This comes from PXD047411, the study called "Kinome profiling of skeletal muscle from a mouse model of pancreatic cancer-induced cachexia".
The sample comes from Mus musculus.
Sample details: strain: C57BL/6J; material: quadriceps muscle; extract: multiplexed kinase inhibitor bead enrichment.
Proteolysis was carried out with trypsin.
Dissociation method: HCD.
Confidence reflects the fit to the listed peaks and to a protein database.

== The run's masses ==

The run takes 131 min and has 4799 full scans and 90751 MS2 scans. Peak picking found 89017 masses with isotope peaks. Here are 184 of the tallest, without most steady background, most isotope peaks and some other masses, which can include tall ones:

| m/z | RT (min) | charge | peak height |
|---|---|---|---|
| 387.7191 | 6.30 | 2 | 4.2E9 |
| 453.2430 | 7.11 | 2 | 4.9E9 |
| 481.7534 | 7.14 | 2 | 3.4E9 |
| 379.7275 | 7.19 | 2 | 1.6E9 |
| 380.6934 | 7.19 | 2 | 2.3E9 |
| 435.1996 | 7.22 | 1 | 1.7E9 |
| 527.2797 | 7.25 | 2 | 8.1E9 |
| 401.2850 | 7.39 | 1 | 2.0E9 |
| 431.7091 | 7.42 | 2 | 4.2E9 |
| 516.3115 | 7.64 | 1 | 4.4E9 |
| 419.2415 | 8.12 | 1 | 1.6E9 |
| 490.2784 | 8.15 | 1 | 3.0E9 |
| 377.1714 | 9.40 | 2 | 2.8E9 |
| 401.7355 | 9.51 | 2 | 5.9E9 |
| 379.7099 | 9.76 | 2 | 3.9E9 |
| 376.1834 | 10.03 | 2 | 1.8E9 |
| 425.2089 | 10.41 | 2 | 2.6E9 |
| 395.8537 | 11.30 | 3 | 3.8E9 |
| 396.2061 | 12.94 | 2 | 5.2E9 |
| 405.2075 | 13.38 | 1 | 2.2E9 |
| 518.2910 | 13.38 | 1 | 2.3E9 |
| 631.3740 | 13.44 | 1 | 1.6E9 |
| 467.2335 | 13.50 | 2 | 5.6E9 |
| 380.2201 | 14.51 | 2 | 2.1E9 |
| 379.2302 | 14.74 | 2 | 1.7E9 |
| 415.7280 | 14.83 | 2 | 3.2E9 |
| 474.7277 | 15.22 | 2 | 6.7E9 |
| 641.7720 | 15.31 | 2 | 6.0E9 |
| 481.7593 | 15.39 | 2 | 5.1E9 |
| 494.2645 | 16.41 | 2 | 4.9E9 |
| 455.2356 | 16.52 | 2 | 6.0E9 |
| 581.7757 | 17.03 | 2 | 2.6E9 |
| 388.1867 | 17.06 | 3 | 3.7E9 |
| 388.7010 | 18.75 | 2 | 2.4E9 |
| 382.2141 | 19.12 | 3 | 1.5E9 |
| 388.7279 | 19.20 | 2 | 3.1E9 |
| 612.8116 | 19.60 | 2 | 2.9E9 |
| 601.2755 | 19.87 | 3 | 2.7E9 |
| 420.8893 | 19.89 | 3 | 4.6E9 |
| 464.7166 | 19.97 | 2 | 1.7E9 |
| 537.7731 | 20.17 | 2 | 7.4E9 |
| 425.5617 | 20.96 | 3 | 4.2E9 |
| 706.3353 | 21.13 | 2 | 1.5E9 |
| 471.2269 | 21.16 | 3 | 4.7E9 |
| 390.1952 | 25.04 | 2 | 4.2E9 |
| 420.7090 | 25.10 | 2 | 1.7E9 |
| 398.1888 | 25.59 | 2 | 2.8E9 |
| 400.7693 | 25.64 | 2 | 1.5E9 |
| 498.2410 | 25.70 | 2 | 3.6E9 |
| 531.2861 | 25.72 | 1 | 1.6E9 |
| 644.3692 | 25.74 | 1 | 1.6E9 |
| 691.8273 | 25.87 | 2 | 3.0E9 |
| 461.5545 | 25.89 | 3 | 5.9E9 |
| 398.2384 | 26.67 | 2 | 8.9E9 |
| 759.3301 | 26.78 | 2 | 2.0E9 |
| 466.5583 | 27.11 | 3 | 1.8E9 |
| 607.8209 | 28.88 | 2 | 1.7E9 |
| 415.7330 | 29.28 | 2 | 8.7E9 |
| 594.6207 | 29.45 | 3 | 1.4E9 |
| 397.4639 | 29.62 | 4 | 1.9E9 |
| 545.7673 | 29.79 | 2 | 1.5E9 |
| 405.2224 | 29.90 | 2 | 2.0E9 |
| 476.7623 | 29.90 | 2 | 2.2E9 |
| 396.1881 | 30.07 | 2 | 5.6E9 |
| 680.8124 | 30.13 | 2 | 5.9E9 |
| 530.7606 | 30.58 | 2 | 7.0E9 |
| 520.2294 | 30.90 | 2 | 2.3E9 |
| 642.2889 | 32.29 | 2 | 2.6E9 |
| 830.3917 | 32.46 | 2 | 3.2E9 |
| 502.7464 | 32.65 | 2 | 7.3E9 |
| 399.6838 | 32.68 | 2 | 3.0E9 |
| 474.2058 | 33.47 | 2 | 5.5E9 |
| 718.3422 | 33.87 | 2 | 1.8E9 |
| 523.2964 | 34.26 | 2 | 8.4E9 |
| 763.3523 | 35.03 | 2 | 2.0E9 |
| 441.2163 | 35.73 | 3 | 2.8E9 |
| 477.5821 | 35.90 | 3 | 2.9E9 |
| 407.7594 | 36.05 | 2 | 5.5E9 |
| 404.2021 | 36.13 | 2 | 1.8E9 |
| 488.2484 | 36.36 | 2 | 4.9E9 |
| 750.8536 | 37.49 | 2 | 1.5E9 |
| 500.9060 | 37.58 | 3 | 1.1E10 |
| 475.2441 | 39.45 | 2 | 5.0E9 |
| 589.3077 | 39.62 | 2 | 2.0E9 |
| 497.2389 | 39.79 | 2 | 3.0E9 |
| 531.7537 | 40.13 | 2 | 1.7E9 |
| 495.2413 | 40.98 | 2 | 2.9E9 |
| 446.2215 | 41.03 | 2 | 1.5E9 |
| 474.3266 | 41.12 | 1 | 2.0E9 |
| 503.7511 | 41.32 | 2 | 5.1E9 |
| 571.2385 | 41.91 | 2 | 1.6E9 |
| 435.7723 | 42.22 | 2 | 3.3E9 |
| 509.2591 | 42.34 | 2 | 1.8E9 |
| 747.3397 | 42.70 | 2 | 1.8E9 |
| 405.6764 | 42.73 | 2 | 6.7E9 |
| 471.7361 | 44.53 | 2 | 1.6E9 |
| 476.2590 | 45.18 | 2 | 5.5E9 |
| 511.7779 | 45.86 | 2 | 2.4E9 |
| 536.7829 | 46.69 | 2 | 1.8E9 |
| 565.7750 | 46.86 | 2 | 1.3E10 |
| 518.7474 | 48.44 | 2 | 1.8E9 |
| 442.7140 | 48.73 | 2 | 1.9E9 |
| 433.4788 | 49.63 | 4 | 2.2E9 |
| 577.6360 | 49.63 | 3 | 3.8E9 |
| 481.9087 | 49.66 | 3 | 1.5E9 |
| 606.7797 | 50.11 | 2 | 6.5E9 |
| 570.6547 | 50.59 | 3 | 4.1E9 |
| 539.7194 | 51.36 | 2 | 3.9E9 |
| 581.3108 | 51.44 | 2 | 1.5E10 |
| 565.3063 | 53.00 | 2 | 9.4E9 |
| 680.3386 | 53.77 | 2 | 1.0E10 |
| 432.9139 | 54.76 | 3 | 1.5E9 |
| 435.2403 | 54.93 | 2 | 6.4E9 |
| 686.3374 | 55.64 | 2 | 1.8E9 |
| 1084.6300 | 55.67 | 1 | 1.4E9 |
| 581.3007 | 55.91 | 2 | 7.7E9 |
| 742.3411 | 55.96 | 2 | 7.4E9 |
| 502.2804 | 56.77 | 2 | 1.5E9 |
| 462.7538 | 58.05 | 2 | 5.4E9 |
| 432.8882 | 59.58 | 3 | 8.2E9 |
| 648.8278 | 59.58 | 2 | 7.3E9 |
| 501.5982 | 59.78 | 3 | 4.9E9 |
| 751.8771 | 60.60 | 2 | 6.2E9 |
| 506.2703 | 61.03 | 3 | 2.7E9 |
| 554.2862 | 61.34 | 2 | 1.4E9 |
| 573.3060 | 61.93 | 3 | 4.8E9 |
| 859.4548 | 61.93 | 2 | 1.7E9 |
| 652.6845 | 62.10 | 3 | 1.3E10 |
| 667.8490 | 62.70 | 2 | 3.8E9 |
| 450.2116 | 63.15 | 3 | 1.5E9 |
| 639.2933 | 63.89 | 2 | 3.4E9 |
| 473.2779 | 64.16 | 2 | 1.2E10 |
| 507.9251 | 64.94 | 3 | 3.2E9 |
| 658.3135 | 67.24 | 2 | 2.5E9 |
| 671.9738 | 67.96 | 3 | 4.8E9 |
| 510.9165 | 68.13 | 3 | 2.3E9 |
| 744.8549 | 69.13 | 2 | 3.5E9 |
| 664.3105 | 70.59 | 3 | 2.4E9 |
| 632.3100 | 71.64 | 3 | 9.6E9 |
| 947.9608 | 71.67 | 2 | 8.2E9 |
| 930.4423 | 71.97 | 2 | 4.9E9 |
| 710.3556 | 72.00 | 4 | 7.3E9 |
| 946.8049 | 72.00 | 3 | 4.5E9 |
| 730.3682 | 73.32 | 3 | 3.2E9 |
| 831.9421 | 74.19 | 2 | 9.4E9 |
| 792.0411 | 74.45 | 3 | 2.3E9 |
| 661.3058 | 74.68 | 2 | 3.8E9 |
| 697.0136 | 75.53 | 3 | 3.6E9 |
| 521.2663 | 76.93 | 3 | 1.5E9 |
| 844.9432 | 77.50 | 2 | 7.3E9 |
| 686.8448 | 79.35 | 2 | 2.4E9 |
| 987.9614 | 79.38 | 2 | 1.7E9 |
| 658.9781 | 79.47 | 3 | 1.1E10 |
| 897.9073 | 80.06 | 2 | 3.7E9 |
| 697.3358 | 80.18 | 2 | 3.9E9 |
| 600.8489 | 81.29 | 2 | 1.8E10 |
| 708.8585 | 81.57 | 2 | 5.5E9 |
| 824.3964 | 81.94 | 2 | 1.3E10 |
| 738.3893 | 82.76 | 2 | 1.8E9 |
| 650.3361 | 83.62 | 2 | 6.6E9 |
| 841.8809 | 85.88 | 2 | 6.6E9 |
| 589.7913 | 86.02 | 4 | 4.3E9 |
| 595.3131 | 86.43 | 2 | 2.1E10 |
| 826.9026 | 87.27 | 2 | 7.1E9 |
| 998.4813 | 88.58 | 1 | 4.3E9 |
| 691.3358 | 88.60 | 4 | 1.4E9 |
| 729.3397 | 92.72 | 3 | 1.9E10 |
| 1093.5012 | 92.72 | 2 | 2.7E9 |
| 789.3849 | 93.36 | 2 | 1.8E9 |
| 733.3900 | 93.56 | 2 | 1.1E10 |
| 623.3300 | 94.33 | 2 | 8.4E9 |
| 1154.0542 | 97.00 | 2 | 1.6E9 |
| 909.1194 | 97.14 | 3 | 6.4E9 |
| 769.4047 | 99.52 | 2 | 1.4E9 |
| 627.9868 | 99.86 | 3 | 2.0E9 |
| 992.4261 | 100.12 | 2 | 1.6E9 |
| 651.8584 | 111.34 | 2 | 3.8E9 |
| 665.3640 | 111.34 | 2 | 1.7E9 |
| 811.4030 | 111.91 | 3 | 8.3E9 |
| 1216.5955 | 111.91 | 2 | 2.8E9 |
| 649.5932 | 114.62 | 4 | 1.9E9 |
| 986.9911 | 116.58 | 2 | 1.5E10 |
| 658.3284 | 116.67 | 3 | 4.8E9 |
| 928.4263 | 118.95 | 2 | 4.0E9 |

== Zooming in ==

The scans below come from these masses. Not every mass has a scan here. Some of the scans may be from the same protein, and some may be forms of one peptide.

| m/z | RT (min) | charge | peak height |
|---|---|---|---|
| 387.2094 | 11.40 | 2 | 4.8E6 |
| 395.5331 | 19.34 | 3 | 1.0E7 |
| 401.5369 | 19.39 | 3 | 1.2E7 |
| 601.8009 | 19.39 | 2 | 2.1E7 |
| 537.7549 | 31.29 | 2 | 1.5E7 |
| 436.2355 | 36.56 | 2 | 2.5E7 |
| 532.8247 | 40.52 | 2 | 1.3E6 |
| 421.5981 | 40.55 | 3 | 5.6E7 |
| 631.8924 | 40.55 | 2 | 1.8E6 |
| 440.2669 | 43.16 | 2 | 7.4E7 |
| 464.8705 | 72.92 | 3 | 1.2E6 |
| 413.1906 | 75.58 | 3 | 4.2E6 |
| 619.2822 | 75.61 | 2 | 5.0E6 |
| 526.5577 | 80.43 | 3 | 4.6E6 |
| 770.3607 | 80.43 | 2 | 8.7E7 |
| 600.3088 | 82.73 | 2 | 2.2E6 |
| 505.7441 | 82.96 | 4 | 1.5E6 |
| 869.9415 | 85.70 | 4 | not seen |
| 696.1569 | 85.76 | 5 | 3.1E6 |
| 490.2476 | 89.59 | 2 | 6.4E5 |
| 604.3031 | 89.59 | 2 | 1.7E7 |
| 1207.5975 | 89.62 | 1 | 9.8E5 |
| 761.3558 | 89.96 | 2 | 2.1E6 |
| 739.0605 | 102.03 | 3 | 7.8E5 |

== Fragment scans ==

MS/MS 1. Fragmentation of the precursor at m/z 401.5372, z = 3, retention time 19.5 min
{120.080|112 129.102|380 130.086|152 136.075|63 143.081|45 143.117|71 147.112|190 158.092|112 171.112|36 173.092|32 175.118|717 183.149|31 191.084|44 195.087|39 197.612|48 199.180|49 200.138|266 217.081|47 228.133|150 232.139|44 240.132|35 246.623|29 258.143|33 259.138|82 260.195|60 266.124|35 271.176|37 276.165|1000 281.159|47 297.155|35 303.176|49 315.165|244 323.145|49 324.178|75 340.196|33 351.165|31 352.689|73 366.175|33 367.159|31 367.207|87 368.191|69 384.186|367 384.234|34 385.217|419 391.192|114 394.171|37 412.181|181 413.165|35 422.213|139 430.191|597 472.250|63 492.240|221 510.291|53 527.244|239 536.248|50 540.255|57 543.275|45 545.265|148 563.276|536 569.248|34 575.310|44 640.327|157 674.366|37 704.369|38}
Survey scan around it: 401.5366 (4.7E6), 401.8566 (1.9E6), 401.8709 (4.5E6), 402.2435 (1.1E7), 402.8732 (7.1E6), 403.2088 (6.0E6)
Assigned peaks: 158.092: y1-NH3+ | 173.092: AT internal | 175.118: y1+ | 217.081: TD internal | 246.623: y4++ | 259.138: y2-NH3+ | 276.165: y2+ | 297.155: b3-H2O+ | 315.165: b3+ | 391.192: y3+ | 412.181: b4-H2O+ | 413.165: b4-NH3+ | 430.191: b4+ | 492.240: y4+ | 527.244: b5+ | 545.265: y5-H2O+ | 563.276: y5+ | 640.327: b6+
Proposed peptide: KGEDPLATDTR
Confidence: near certain, 99%

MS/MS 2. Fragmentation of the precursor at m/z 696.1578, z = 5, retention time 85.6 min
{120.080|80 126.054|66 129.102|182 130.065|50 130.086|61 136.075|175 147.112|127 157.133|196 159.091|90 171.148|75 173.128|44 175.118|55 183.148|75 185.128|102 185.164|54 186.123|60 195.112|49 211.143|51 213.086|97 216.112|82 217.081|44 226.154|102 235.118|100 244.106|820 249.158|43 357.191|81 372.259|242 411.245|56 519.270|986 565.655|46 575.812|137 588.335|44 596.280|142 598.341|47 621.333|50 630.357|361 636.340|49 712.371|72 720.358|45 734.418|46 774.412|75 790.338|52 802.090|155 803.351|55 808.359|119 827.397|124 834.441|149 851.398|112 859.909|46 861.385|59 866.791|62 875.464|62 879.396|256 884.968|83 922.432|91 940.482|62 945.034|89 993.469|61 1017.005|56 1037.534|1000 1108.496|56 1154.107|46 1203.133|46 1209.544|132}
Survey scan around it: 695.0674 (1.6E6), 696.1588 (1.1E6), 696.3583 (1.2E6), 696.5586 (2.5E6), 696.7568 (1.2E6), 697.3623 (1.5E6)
Assigned peaks: 120.080: Imm-F | 129.102: y1-H2O+ | 130.086: y1-NH3+ | 147.112: y1+ | 159.091: Imm-W | 235.118: b2+ | 372.259: y3+ | 588.335: y5+ | 596.280: b5+ | 774.412: y6+ | 802.090: y21+++ | 808.359: b7+ | 834.441: y22+++ | 851.398: a8+ | 861.385: b8-H2O+ | 866.791: y23+++ | 875.464: y7+ | 879.396: b8+ | 884.968: y15++ | 1154.107: y20++
Proposed peptide: HPFDVPDAPPPPNIVDVRHDSVSLTWTDPKK
Confidence: very likely, 90%

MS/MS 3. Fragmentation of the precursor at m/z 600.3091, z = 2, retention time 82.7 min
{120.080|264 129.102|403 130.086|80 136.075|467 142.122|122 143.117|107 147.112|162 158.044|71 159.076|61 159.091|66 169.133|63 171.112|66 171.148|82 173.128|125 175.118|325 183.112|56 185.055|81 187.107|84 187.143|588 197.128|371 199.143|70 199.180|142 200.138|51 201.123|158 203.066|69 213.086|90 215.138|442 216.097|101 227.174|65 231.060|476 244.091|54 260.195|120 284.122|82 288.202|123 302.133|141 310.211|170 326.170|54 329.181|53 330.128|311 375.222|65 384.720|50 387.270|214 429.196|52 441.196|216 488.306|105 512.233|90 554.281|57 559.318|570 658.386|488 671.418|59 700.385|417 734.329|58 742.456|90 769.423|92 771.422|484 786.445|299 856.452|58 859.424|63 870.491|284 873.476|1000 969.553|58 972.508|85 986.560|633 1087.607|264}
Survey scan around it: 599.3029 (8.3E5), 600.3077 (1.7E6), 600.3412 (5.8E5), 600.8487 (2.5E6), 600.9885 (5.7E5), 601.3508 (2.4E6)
Assigned peaks: 129.102: y1-H2O+ | 130.086: y1-NH3+ | 147.112: y1+ | 203.066: a2+ | 231.060: b2+ | 260.195: y2+ | 284.122: APD internal | 302.133: a3+ | 326.170: PDL internal | 330.128: b3+ | 375.222: y3+ | 429.196: b4+ | 441.196: PDLD internal | 488.306: y4+ | 554.281: PDLDL internal | 700.385: y6+ | 771.422: y7+ | 870.491: y8+ | 969.553: y9+
Proposed peptide: DDVVAPDLDLK
Confidence: near certain, 99%
Likely co-fragmented peptide: ITLSQVGDVLR [z=2] - 175.118: y1+ | 215.138: b2+ | 288.202: y2+ | 387.270: y3+ | 559.318: y5+ | 658.386: y6+ | 786.445: y7+ | 873.476: y8+ | 986.560: y9+ | 1087.607: y10+

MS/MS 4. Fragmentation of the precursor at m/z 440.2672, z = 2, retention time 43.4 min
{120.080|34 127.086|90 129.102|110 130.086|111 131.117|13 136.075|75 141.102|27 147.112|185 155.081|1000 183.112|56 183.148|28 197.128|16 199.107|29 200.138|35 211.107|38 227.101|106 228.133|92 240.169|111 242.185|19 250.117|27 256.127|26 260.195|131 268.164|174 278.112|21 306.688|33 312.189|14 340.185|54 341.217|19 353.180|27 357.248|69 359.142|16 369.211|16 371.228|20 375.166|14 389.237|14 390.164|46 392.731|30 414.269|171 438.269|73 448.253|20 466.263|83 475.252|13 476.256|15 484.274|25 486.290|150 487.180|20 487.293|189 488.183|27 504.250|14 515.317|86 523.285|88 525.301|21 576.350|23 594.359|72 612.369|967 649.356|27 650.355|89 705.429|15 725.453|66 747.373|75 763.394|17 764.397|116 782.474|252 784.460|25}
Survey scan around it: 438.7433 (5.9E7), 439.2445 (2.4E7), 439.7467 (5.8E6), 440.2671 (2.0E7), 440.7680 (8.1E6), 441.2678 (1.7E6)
Assigned peaks: 127.086: a2+ | 129.102: y1-H2O+ | 130.086: y1-NH3+ | 147.112: y1+ | 155.081: b2+ | 199.107: PT internal | 240.169: a3+ | 242.185: y2-H2O+ | 256.127: PTG internal | 260.195: y2+ | 268.164: b3+ | 306.688: y6++ | 312.189: IPT internal | 353.180: PTGP internal | 357.248: y3+ | 369.211: GIPT internal | 414.269: y4+ | 438.269: a5+ | 448.253: b5-H2O+ | 466.263: b5+ | 515.317: y5+ | 523.285: b6+ | 594.359: y6-H2O+ | 612.369: y6+ | 725.453: y7+ | 782.474: y8+
Proposed peptide: PGIPTGPIK
Confidence: near certain, 99%

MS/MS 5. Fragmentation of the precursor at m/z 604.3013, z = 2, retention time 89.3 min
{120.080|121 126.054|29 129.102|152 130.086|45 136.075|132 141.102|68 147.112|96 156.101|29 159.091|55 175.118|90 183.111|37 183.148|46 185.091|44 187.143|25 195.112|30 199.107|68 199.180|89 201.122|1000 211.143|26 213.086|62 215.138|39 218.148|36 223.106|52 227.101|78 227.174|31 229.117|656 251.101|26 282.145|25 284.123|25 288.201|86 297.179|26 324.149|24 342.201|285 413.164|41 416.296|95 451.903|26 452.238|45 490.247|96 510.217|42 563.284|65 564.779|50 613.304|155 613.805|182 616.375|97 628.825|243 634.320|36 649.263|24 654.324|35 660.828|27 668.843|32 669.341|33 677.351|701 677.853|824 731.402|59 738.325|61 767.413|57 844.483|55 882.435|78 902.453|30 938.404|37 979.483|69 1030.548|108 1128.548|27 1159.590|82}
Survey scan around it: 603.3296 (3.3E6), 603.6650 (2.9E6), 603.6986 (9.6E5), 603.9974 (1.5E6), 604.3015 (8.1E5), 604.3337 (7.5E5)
Assigned peaks: 129.102: y1-H2O+ | 130.086: y1-NH3+ | 136.075: Imm-Y | 147.112: y1+ | 201.122: a2+ | 218.148: y2+ | 229.117: b2+ | 490.247: y8++ | 649.263: PDLC(cam)Y internal | 654.324: y5+ | 767.413: y6+ | 882.435: y7+ | 979.483: y8+
Proposed peptide: DLPDLC(cam)YLAK
Confidence: near certain, 99%
Likely co-fragmented peptide: DILIPPEGELDAELRK [z=3] - 342.201: b3+ | 416.296: y3+ | 616.375: y5+ | 731.402: y6+ | 844.483: y7+ | 1030.548: y9+ | 1159.590: y10+

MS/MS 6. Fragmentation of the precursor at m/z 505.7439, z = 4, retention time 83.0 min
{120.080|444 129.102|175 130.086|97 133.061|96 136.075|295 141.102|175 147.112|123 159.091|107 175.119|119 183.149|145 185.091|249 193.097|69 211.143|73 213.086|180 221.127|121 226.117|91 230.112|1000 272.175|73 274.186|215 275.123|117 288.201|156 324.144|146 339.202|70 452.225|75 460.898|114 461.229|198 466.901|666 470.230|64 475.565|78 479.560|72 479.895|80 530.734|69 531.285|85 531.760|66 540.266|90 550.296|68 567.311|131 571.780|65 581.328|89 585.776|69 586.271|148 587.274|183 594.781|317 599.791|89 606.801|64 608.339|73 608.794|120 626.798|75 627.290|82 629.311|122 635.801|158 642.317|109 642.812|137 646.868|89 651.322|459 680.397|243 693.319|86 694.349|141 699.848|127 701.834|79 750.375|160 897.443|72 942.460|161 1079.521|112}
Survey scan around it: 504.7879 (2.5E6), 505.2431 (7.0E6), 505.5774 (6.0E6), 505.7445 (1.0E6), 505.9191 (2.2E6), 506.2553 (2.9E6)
Assigned peaks: none made
Proposed peptide: not identified

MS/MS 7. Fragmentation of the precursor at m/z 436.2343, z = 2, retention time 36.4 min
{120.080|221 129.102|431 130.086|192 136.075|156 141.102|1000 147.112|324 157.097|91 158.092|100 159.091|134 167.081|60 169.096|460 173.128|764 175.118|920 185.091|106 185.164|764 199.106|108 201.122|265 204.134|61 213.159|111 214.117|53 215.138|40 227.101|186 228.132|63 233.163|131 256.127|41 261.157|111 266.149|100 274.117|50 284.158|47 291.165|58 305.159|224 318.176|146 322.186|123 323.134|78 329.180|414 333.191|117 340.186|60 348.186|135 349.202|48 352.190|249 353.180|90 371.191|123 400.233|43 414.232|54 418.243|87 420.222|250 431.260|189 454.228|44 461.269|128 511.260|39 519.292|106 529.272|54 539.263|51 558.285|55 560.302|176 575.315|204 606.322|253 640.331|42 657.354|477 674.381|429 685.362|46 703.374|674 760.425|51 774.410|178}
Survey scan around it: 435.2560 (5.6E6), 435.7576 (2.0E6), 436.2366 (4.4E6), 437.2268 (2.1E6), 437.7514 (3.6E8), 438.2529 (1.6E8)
Assigned peaks: 129.102: y1-H2O+ | 130.086: y1-NH3+ | 141.102: a2+ | 147.112: y1+ | 159.091: Imm-W | 169.096: b2+ | 256.127: APS internal | 266.149: b3+ | 284.158: PSV internal | 333.191: y2+ | 352.190: y6++ | 353.180: b4+ | 371.191: PSVS internal | 420.222: y3+ | 519.292: y4+ | 606.322: y5+ | 685.362: y6-H2O+ | 703.374: y6+ | 774.410: y7+
Proposed peptide: PAPSVSWK
Confidence: near certain, 99%

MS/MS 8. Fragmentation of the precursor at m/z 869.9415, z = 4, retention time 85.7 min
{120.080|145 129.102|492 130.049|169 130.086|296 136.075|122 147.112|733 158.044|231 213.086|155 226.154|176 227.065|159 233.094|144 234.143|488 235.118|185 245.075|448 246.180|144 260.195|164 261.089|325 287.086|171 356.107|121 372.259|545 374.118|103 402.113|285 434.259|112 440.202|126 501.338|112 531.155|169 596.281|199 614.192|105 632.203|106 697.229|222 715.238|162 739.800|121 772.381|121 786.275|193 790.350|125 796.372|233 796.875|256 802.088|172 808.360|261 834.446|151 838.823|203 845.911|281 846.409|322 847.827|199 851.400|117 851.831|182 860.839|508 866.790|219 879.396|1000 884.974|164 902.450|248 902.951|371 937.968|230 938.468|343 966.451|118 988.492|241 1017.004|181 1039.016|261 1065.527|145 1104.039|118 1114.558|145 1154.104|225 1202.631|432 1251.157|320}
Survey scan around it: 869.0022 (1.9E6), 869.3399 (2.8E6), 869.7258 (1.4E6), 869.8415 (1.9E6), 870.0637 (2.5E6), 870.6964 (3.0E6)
The same neutral mass as scan 2, at another charge and at about the same time. Shared peaks include that scan's b8+, y1+, y3+, y15++, y20++, y21+++, y22+++ and y23+++.
Assigned peaks: 120.080: Imm-F | 129.102: y1-H2O+ | 130.086: y1-NH3+ | 147.112: y1+ | 235.118: b2+ | 372.259: y3+ | 440.202: b8++ | 596.281: b5+ | 790.350: b7-H2O+ | 802.088: y21+++ | 808.360: b7+ | 834.446: y22+++ | 845.911: b16-H2O++ | 846.409: b16-NH3++ | 851.400: a8+ | 866.790: y23+++ | 879.396: b8+ | 884.974: y15++ | 1154.104: y20++ | 1202.631: y21++ | 1251.157: y22++
Proposed peptide: HPFDVPDAPPPPNIVDVRHDSVSLTWTDPKK
Confidence: very likely, 90%

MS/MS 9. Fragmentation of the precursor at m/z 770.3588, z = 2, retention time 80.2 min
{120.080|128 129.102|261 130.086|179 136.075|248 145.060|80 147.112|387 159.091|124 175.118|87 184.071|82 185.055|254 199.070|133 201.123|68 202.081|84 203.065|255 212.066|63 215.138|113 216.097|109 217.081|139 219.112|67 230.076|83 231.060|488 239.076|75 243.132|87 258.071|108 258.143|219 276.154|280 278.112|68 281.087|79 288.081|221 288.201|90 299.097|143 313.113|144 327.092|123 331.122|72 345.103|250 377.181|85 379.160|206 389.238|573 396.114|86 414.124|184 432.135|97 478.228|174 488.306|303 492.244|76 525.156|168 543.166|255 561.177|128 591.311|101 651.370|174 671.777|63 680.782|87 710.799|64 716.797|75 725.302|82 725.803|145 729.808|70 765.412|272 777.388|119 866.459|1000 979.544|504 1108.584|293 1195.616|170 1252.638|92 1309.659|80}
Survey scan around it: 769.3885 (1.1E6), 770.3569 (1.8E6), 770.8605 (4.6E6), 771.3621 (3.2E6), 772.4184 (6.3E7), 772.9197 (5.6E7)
Assigned peaks: 129.102: y1-H2O+ | 130.086: y1-NH3+ | 136.075: Imm-Y | 145.060: GS internal | 147.112: y1+ | 184.071: GGS-H2O internal | 199.070: SE-H2O internal | 202.081: GGS internal | 203.065: a2+ | 215.138: IT internal | 216.097: TN internal | 217.081: SE internal | 230.076: DGG internal | 231.060: b2+ | 243.132: EI internal | 258.143: y2-H2O+ | 276.154: y2+ | 278.112: NY internal | 288.081: b3+ | 327.092: b4-H2O+ | 331.122: GGSE internal | 345.103: b4+ | 377.181: NYV internal | 379.160: TNY internal | 389.238: y3+ | 414.124: b5-H2O+ | 432.135: b5+ | 478.228: TNYV internal | 488.306: y4+ | 492.244: ITNY internal | 543.166: b6-H2O+ | 561.177: b6+ | 651.370: y5+ | 765.412: y6+ | 866.459: y7+ | 979.544: y8+ | 1108.584: y9+ | 1195.616: y10+ | 1252.638: y11+ | 1309.659: y12+
Proposed peptide: DDGGSEITNYVLEK
Confidence: near certain, 99%

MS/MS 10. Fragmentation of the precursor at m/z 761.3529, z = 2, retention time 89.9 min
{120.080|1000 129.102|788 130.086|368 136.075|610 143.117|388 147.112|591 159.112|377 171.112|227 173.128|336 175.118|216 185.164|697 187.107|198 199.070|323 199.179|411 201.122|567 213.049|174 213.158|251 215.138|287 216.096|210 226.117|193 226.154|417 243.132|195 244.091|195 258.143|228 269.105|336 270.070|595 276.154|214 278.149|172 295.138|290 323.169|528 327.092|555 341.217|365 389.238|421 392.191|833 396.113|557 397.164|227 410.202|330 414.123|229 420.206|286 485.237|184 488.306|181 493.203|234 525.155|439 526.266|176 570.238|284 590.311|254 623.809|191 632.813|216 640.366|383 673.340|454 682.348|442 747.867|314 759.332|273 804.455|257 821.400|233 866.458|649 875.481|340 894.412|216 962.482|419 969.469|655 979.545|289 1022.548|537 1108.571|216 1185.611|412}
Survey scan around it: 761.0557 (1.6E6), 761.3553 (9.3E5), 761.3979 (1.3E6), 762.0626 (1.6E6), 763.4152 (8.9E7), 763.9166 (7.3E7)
Assigned peaks: 129.102: y1-H2O+ | 130.086: y1-NH3+ | 136.075: Imm-Y | 147.112: y1+ | 213.049: b2+ | 258.143: y2-H2O+ | 270.070: b3+ | 276.154: y2+ | 327.092: b4+ | 389.238: y3+ | 396.113: b5-H2O+ | 414.123: b5+ | 488.306: y4+ | 525.155: b6-H2O+ | 866.458: y7+ | 979.545: y8+
Proposed peptide: D(-h2o)DGGSEITNYVLEK
Confidence: toss-up, 45%
Also possible: DD(-h2o)GGSEITNYVLEK [toss-up, 45%]

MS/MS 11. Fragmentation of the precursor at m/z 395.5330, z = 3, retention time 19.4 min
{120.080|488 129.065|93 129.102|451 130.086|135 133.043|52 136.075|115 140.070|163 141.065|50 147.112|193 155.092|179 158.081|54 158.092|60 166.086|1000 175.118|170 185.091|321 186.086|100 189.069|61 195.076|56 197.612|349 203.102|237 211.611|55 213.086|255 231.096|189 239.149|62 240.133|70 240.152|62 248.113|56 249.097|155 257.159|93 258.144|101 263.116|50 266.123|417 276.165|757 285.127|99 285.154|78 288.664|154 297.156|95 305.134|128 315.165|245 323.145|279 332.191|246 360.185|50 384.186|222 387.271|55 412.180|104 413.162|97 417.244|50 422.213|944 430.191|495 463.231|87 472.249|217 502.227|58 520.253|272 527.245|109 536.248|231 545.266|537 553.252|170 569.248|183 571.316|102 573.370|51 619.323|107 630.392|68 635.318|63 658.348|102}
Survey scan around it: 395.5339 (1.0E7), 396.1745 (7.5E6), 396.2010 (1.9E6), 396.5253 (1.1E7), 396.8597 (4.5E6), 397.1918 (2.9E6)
Relative to scan 1, the neutral mass is about 18.01 Da lighter. The peaks in common include scan 1's b3+, b4+, b5+, y1+ and y2+. Moved by the same mass: scan 1's y5+ to 545.266.
Assigned peaks: 158.092: y1-NH3+ | 175.118: y1+ | 276.165: y2+ | 297.156: b3-H2O+ | 315.165: b3+ | 412.180: b4-H2O+ | 413.162: b4-NH3+ | 430.191: b4+ | 527.245: b5+ | 545.266: y5+ | 658.348: y6+
Proposed peptide: KGEDPLATD(-h2o)TR
Confidence: toss-up, 55%
Also possible: KGEDPLAT(-h2o)DTR [long shot, 30%]

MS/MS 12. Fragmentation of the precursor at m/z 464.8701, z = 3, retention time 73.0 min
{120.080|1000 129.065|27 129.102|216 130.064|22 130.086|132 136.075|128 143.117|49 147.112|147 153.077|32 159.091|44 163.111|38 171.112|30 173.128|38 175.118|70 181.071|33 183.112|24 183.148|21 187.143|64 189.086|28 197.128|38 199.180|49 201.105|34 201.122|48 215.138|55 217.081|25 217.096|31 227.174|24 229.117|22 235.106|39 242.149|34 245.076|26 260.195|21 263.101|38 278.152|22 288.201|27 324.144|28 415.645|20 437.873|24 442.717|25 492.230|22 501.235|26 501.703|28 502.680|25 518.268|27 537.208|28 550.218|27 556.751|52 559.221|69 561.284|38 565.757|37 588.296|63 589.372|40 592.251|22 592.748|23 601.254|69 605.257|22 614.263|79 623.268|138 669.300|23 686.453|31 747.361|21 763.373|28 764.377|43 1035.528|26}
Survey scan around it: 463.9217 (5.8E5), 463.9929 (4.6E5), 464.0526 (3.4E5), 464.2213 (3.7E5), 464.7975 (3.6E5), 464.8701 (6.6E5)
Assigned peaks: 120.080: Imm-F | 129.102: y1-H2O+ | 130.086: y1-NH3+ | 147.112: y1+ | 173.128: VT-CO internal | 183.112: VT-H2O internal | 187.143: TL-CO internal | 197.128: TL-H2O internal | 201.122: VT internal | 215.138: TL internal | 217.081: DE-CO internal | 229.117: EV internal | 235.106: a2+ | 245.076: DE internal | 260.195: y2+ | 263.101: b2+ | 492.230: y9-H2O++ | 501.235: y9++ | 556.751: y10-H2O++ | 565.757: y10++ | 592.251: b5+ | 614.263: y11-H2O++ | 623.268: y11++
Proposed peptide: FDEVTAEAMTLK and a calcium ion in place of two protons (+37.947 Da), position not fixed by the fragments
Confidence: very likely, 90%

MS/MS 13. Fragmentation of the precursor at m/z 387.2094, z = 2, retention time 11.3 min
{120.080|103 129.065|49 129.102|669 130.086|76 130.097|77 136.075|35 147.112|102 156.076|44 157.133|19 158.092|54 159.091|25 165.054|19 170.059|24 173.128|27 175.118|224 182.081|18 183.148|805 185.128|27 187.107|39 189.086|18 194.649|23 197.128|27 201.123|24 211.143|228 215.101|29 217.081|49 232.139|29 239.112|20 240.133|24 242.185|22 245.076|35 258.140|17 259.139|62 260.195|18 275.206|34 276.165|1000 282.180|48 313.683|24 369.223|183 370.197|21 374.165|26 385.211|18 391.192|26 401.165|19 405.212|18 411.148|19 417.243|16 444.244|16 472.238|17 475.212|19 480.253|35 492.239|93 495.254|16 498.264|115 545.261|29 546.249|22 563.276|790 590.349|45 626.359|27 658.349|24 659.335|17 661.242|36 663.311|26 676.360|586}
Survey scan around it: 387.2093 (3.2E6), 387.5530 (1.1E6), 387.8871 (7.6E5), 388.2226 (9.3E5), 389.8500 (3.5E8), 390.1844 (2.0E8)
Compared with scan 1, this peptide measures about 429.19 Da lighter. Recurring here: that scan's y1+, y2+, y3+, y4+ and y5+. Shifted by that mass: scan 1's b6+ to 211.143 (b2+ here).
Assigned peaks: 157.133: LA-CO internal | 158.092: y1-NH3+ | 175.118: y1+ | 183.148: a2+ | 185.128: LA internal | 189.086: TD-CO internal | 211.143: b2+ | 217.081: TD internal | 259.139: y2-NH3+ | 276.165: y2+ | 282.180: b3+ | 374.165: y3-NH3+ | 391.192: y3+ | 475.212: y4-NH3+ | 492.239: y4+ | 545.261: y5-H2O+ | 546.249: y5-NH3+ | 563.276: y5+ | 658.349: y6-H2O+ | 659.335: y6-NH3+ | 676.360: y6+
Proposed peptide: PLATDTR
Confidence: near certain, 99%

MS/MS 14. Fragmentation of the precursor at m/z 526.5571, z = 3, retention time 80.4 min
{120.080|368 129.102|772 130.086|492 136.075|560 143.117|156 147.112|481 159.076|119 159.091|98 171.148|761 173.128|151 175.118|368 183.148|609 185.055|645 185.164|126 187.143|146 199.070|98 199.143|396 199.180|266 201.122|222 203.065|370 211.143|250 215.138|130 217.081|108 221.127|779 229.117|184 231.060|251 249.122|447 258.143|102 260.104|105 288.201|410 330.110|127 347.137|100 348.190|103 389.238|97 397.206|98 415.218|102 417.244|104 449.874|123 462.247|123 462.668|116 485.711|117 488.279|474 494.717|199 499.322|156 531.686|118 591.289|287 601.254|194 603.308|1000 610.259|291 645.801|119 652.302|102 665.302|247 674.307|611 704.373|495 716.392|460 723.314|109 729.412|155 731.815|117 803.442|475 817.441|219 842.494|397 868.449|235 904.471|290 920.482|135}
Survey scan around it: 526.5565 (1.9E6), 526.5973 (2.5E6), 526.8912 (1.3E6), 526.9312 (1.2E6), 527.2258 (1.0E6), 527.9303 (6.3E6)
Assigned peaks: 129.102: y1-H2O+ | 130.086: y1-NH3+ | 136.075: Imm-Y | 147.112: y1+ | 203.065: a2+ | 231.060: b2+ | 258.143: y2-H2O+ | 389.238: y3+ | 449.874: y12+++ | 645.801: y11++ | 665.302: y12-H2O++ | 674.307: y12++ | 723.314: y13-NH3++ | 731.815: y13++
Proposed peptide: DDGGSEITNYVLEK and a calcium ion in place of two protons (+37.947 Da), position not fixed by the fragments
Confidence: toss-up, 40%

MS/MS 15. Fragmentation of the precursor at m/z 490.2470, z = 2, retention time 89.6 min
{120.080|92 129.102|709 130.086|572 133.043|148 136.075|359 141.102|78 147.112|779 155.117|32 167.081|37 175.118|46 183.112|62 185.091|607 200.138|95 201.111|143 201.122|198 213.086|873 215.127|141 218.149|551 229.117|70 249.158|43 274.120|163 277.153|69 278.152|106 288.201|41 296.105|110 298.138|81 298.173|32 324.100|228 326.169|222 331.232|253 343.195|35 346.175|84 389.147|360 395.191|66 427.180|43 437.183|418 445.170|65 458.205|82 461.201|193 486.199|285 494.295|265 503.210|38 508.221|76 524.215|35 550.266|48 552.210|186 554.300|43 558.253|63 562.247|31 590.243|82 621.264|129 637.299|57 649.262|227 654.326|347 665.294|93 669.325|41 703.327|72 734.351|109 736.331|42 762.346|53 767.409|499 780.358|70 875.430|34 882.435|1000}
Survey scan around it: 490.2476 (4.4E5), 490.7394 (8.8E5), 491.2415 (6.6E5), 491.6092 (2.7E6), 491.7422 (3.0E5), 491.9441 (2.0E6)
Relative to scan 5, the neutral mass is about 228.11 Da lighter. The two peak together, so the shorter may have broken off the longer in the ion source. The peaks in common include scan 5's y1+, y2+, y5+, y6+ and y7+.
Assigned peaks: 129.102: y1-H2O+ | 130.086: y1-NH3+ | 133.043: Imm-C(cam) | 136.075: Imm-Y | 147.112: y1+ | 185.091: a2+ | 200.138: y2-H2O+ | 201.122: y2-NH3+ | 213.086: b2+ | 218.149: y2+ | 229.117: DL internal | 249.158: YL-CO internal | 274.120: LC(cam) internal | 277.153: YL internal | 296.105: C(cam)Y-CO internal | 298.173: a3+ | 324.100: C(cam)Y internal | 326.169: b3+ | 331.232: y3+ | 389.147: DLC(cam) internal | 437.183: LC(cam)Y internal | 458.205: a4+ | 486.199: b4+ | 494.295: y4+ | 508.221: C(cam)YLA internal | 550.266: LC(cam)YL internal | 552.210: DLC(cam)Y internal | 621.264: a5+ | 637.299: y5-NH3+ | 649.262: b5+ | 654.326: y5+ | 734.351: a6+ | 762.346: b6+ | 767.409: y6+ | 882.435: y7+
Proposed peptide: PDLC(cam)YLAK
Confidence: near certain, 99%

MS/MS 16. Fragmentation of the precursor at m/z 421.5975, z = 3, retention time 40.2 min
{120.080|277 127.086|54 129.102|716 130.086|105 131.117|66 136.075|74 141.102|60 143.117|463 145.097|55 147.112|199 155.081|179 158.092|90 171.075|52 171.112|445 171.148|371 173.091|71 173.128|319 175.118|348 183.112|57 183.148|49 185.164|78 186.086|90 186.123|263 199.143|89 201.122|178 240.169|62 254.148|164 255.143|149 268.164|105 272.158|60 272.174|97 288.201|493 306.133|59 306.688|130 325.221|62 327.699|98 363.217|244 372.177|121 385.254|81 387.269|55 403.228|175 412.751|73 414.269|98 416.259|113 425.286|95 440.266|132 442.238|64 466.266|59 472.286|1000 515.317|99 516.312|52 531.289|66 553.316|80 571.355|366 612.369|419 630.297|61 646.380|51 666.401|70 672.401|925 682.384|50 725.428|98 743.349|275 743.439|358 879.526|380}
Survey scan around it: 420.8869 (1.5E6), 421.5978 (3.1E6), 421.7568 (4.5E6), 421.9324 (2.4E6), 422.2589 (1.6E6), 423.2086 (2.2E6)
Relative to scan 4, this peptide measures about 383.25 Da heavier. The peaks in common include scan 4's y1+, y4+, y5+, y6+ and y6++.
Assigned peaks: 129.102: y1-H2O+ | 130.086: y1-NH3+ | 147.112: y1+ | 171.148: a2+ | 199.143: b2+ | 306.688: y6++ | 414.269: y4+ | 416.259: b9-H2O++ | 440.266: y9++ | 515.317: y5+ | 612.369: y6+ | 879.526: y9+
Proposed peptide: VVGKPGIPTGPIK
Confidence: near certain, 99%

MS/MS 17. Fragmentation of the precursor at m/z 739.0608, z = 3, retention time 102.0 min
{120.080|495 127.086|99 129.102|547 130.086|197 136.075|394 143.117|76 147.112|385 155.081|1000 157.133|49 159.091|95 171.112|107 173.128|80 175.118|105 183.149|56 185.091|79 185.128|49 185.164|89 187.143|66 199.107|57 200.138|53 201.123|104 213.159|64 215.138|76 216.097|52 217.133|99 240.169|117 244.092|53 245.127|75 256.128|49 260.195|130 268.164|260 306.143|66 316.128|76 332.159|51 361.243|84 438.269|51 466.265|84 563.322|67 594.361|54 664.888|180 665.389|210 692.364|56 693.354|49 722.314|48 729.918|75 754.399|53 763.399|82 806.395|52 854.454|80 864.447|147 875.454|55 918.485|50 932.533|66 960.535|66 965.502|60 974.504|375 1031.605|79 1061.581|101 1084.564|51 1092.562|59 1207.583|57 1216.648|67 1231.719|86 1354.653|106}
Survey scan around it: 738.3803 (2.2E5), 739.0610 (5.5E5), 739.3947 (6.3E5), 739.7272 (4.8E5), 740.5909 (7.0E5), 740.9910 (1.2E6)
Relative to scan 4, this peptide measures about 1335.64 Da heavier. Recurring here: scan 4's b2+, b3+, b5+, y1+ and y2+. Shifted by that mass, divided by the ion's charge: scan 4's y6++ to 974.504 (y18++ here).
Assigned peaks: 120.080: Imm-F | 127.086: a2+ | 129.102: y1-H2O+ | 130.086: y1-NH3+ | 143.117: GI-CO internal | 147.112: y1+ | 155.081: b2+ | 171.112: GI internal | 173.128: VT-CO internal | 187.143: TL-CO internal | 199.107: PT internal | 201.123: VT internal | 215.138: TL internal | 240.169: a3+ | 256.128: PTG internal | 260.195: y2+ | 268.164: b3+ | 361.243: y3+ | 438.269: a5+ | 466.265: b5+ | 563.322: y5+ | 594.361: PTGPIK internal | 692.364: y6+ | 763.399: y7+ | 864.447: y8+ | 875.454: y16++ | 965.502: y18-H2O++ | 974.504: y18++ | 1092.562: y10+ | 1207.583: y11+ | 1354.653: y12+
Proposed peptide: PGIPTGPIKFDEVTAEAMTLK
Confidence: near certain, 99%

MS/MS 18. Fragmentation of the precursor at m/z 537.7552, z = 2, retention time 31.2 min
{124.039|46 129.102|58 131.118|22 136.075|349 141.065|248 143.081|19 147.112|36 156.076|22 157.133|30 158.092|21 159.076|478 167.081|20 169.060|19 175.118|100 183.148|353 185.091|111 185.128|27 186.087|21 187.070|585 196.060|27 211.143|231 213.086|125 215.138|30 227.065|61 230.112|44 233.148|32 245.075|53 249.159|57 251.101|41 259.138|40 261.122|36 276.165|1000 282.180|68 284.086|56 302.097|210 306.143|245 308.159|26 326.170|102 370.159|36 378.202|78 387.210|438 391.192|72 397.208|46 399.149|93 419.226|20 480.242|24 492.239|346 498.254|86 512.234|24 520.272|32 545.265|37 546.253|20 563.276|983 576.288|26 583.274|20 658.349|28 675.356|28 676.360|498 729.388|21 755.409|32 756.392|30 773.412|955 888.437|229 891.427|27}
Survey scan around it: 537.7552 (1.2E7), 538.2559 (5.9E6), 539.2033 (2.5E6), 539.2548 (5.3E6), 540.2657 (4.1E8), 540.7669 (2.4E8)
Relative to scan 1, the neutral mass is about 128.09 Da lighter. Shared peaks include that scan's y1+, y2+, y3+, y4+ and y5+. Shifted by that mass: scan 1's b3+ to 187.070 (b2+ here), b4+ to 302.097 (b3+ here), b5+ to 399.149 (b4+ here), b6+ to 512.234 (b5+ here).
Assigned peaks: 157.133: LA-CO internal | 158.092: y1-NH3+ | 159.076: a2+ | 169.060: b2-H2O+ | 175.118: y1+ | 183.148: PL-CO internal | 185.091: DP-CO internal | 185.128: LA internal | 187.070: b2+ | 211.143: PL internal | 213.086: DP internal | 227.065: ED-H2O internal | 245.075: ED internal | 259.138: y2-NH3+ | 276.165: y2+ | 282.180: PLA internal | 284.086: b3-H2O+ | 302.097: b3+ | 326.170: DPL internal | 378.202: y7-H2O++ | 387.210: y7++ | 391.192: y3+ | 397.208: DPLA internal | 399.149: b4+ | 492.239: y4+ | 498.254: PLATD internal | 512.234: b5+ | 545.265: y5-H2O+ | 546.253: y5-NH3+ | 563.276: y5+ | 583.274: b6+ | 658.349: y6-H2O+ | 676.360: y6+ | 756.392: y7-NH3+ | 773.412: y7+ | 888.437: y8+
Proposed peptide: GEDPLATDTR
Confidence: near certain, 99%

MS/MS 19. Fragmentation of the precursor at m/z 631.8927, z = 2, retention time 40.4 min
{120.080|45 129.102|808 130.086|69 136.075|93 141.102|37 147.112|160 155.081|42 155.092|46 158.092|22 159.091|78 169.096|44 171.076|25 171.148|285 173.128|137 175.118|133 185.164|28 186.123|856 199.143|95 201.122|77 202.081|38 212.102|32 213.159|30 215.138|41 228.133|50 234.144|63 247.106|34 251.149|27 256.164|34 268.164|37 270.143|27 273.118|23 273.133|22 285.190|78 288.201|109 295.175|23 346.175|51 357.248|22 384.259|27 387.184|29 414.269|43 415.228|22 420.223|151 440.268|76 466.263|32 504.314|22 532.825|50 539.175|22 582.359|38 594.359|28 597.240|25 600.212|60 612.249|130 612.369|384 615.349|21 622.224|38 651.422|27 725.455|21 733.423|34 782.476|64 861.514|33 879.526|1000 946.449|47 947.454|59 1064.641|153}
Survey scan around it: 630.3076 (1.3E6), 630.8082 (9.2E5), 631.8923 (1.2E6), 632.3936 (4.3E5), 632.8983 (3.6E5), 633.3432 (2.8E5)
Same neutral mass as scan 16, at another charge and at about the same time. Shared peaks include that scan's b2+, y1+, y4+, y6+, y9+ and y9++.
Assigned peaks: 129.102: y1-H2O+ | 130.086: y1-NH3+ | 147.112: y1+ | 155.081: PG internal | 171.148: a2+ | 186.123: GK internal | 199.143: b2+ | 256.164: b3+ | 268.164: PGI internal | 285.190: VGK internal | 357.248: y3+ | 384.259: b4+ | 414.269: y4+ | 440.268: y9++ | 466.263: PGIPT internal | 504.314: y10++ | 532.825: y11++ | 582.359: y12++ | 594.359: y6-H2O+ | 612.369: y6+ | 651.422: b7+ | 725.455: y7+ | 782.476: y8+ | 861.514: y9-H2O+ | 879.526: y9+ | 1064.641: y11+
Proposed peptide: VVGKPGIPTGPIK
Confidence: near certain, 99%

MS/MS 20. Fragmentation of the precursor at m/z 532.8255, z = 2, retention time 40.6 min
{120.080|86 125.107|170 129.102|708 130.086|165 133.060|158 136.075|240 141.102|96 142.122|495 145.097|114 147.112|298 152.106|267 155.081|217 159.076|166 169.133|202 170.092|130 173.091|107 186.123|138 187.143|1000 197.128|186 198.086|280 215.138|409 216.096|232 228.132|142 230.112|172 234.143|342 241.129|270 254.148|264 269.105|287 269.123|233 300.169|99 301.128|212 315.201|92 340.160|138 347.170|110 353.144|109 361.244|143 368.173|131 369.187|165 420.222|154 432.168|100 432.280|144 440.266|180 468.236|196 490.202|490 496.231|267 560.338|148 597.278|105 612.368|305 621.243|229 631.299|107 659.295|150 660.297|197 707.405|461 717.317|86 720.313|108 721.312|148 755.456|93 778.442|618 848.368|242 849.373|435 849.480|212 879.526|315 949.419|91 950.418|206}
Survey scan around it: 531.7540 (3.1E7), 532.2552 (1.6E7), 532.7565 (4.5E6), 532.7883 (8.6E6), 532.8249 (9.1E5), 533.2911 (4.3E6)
Assigned peaks: 129.102: y1-H2O+ | 130.086: y1-NH3+ | 147.112: y1+ | 186.123: b2+ | 440.266: y9++ | 612.368: y6+ | 879.526: y9+
Proposed peptide: GKPGIPTGPIK
Confidence: toss-up, 40%

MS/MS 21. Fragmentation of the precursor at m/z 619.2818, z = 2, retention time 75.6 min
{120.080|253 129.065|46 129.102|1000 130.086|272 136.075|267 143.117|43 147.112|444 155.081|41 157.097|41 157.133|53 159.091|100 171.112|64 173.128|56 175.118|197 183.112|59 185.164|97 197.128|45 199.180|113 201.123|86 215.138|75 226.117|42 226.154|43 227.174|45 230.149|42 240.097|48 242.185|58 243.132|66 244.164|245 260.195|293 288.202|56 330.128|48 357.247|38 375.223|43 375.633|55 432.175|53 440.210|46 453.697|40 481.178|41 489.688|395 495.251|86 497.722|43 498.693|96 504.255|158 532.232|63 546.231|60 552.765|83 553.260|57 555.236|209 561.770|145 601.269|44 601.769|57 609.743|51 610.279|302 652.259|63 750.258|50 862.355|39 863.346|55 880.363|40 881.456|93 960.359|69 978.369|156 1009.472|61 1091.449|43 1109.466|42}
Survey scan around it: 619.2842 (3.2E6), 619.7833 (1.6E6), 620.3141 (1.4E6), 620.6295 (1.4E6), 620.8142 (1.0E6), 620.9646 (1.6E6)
Relative to scan 3, the neutral mass is about 37.95 Da heavier. The peaks in common include scan 3's b3+, y1+, y2+ and y3+.
Assigned peaks: 129.102: y1-H2O+ | 130.086: y1-NH3+ | 147.112: y1+ | 242.185: y2-H2O+ | 260.195: y2+ | 330.128: b3+ | 375.223: y3+ | 495.251: y9-H2O++ | 504.255: y9++ | 552.765: y10-H2O++ | 553.260: y10-NH3++ | 561.770: y10++ | 610.279: p-H2O++ | 750.258: b7+ | 863.346: b8+ | 960.359: b9-H2O+ | 978.369: b9+ | 1091.449: b10+
Proposed peptide: DDVVAPDLDLK plus a calcium ion in place of two protons (+37.947 Da), site not determined
Confidence: very likely, 90%

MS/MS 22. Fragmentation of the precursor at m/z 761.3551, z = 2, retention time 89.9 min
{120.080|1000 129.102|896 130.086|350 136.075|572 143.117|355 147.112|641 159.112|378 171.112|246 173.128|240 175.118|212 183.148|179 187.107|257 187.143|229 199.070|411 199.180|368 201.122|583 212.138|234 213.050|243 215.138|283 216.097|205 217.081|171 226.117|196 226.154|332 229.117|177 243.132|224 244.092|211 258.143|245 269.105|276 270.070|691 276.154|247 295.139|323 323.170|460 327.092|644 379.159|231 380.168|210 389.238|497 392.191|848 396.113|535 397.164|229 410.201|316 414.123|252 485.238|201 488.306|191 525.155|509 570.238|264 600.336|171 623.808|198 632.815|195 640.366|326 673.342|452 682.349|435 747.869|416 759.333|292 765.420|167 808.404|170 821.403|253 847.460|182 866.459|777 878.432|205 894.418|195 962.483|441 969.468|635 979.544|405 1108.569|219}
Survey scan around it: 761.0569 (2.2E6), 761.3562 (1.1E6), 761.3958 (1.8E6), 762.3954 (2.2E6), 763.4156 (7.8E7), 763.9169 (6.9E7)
Assigned peaks: 129.102: y1-H2O+ | 130.086: y1-NH3+ | 136.075: Imm-Y | 147.112: y1+ | 213.050: b2+ | 258.143: y2-H2O+ | 270.070: b3+ | 276.154: y2+ | 327.092: b4+ | 379.159: TNY internal | 389.238: y3+ | 396.113: b5-H2O+ | 414.123: b5+ | 488.306: y4+ | 525.155: b6-H2O+ | 866.459: y7+ | 979.544: y8+
Proposed peptide: D(-h2o)DGGSEITNYVLEK
Confidence: toss-up, 45%
Also possible: DD(-h2o)GGSEITNYVLEK [toss-up, 45%]

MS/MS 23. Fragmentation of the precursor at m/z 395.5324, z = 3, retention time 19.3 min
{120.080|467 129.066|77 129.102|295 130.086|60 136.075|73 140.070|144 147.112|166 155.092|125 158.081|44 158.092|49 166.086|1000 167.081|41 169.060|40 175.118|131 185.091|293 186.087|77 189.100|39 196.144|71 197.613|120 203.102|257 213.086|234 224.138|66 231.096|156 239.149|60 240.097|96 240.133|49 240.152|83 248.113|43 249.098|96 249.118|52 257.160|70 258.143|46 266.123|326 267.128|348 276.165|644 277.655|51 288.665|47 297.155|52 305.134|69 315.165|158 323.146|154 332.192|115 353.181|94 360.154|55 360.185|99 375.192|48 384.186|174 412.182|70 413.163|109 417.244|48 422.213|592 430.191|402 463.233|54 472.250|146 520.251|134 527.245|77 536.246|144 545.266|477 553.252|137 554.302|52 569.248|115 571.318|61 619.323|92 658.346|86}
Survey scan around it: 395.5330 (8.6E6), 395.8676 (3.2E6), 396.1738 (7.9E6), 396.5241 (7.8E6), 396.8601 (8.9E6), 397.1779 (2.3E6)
Relative to scan 1, this peptide measures about 18.01 Da lighter. The peaks in common include that scan's b3+, b4+, b5+, y1+ and y2+. Shifted by that mass: that scan's y5+ to 545.266.
Assigned peaks: 158.092: y1-NH3+ | 175.118: y1+ | 276.165: y2+ | 297.155: b3-H2O+ | 315.165: b3+ | 412.182: b4-H2O+ | 413.163: b4-NH3+ | 430.191: b4+ | 527.245: b5+ | 545.266: y5+ | 658.346: y6+
Proposed peptide: KGEDPLATD(-h2o)TR
Confidence: toss-up, 55%
Also possible: KGEDPLAT(-h2o)DTR [long shot, 30%]

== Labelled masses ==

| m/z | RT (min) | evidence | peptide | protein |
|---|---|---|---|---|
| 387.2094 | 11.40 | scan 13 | PLATDTR | Ttn |
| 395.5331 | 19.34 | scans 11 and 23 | KGEDPLATD(-h2o)TR (site uncertain) | Ttn |
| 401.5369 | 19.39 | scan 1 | KGEDPLATDTR | Ttn |
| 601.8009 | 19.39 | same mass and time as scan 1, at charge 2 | KGEDPLATDTR | Ttn |
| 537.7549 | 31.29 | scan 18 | GEDPLATDTR | Ttn |
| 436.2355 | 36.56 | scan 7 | PAPSVSWK | Ttn |
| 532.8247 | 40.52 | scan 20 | GKPGIPTGPIK (only a guess) | Ttn, if the peptide is right |
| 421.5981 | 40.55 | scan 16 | VVGKPGIPTGPIK | Ttn |
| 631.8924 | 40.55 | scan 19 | VVGKPGIPTGPIK | Ttn |
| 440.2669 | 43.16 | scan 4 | PGIPTGPIK | Ttn |
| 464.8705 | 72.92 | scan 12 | FDEVTAEAMTLK, carrying a calcium ion in place of two protons (+37.947 Da) at an undetermined site | Ttn |
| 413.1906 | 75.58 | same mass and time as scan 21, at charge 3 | DDVVAPDLDLK and a calcium ion in place of two protons (+37.947 Da), position not fixed by the fragments | Ttn |
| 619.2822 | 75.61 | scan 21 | DDVVAPDLDLK with a calcium ion in place of two protons (+37.947 Da) (unlocalised) | Ttn |
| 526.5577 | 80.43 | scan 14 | DDGGSEITNYVLEK with a calcium ion in place of two protons (+37.947 Da) (unlocalised) (only a guess) | Ttn, if the peptide is right |
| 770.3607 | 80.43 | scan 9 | DDGGSEITNYVLEK | Ttn |
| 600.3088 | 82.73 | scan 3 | DDVVAPDLDLK | Ttn |
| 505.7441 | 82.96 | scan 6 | unknown | - |
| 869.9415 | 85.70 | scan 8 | HPFDVPDAPPPPNIVDVRHDSVSLTWTDPKK | Ttn |
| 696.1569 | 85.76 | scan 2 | HPFDVPDAPPPPNIVDVRHDSVSLTWTDPKK | Ttn |
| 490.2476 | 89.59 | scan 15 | PDLC(cam)YLAK | Ttn |
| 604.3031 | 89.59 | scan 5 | DLPDLC(cam)YLAK | Ttn |
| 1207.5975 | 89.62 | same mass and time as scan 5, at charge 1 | DLPDLC(cam)YLAK | Ttn |
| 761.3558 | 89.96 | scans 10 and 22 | D(-h2o)DGGSEITNYVLEK (site uncertain) | Ttn |
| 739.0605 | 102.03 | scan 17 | PGIPTGPIKFDEVTAEAMTLK | Ttn |

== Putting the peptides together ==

- Scans 1, 2, 3, 4, 5, 7, 8, 9, 10, 11, 12, 13, 15, 16, 17, 18, 19, 21, 22 and 23: 13 peptides of Titin (Ttn, A2ASS6). These scans cover residues 21764-21784, 21799-21817, 21861-21885, 21891-21904 and 21960-21990 of its 35213 residues. Scans 14 and 20 may belong here too.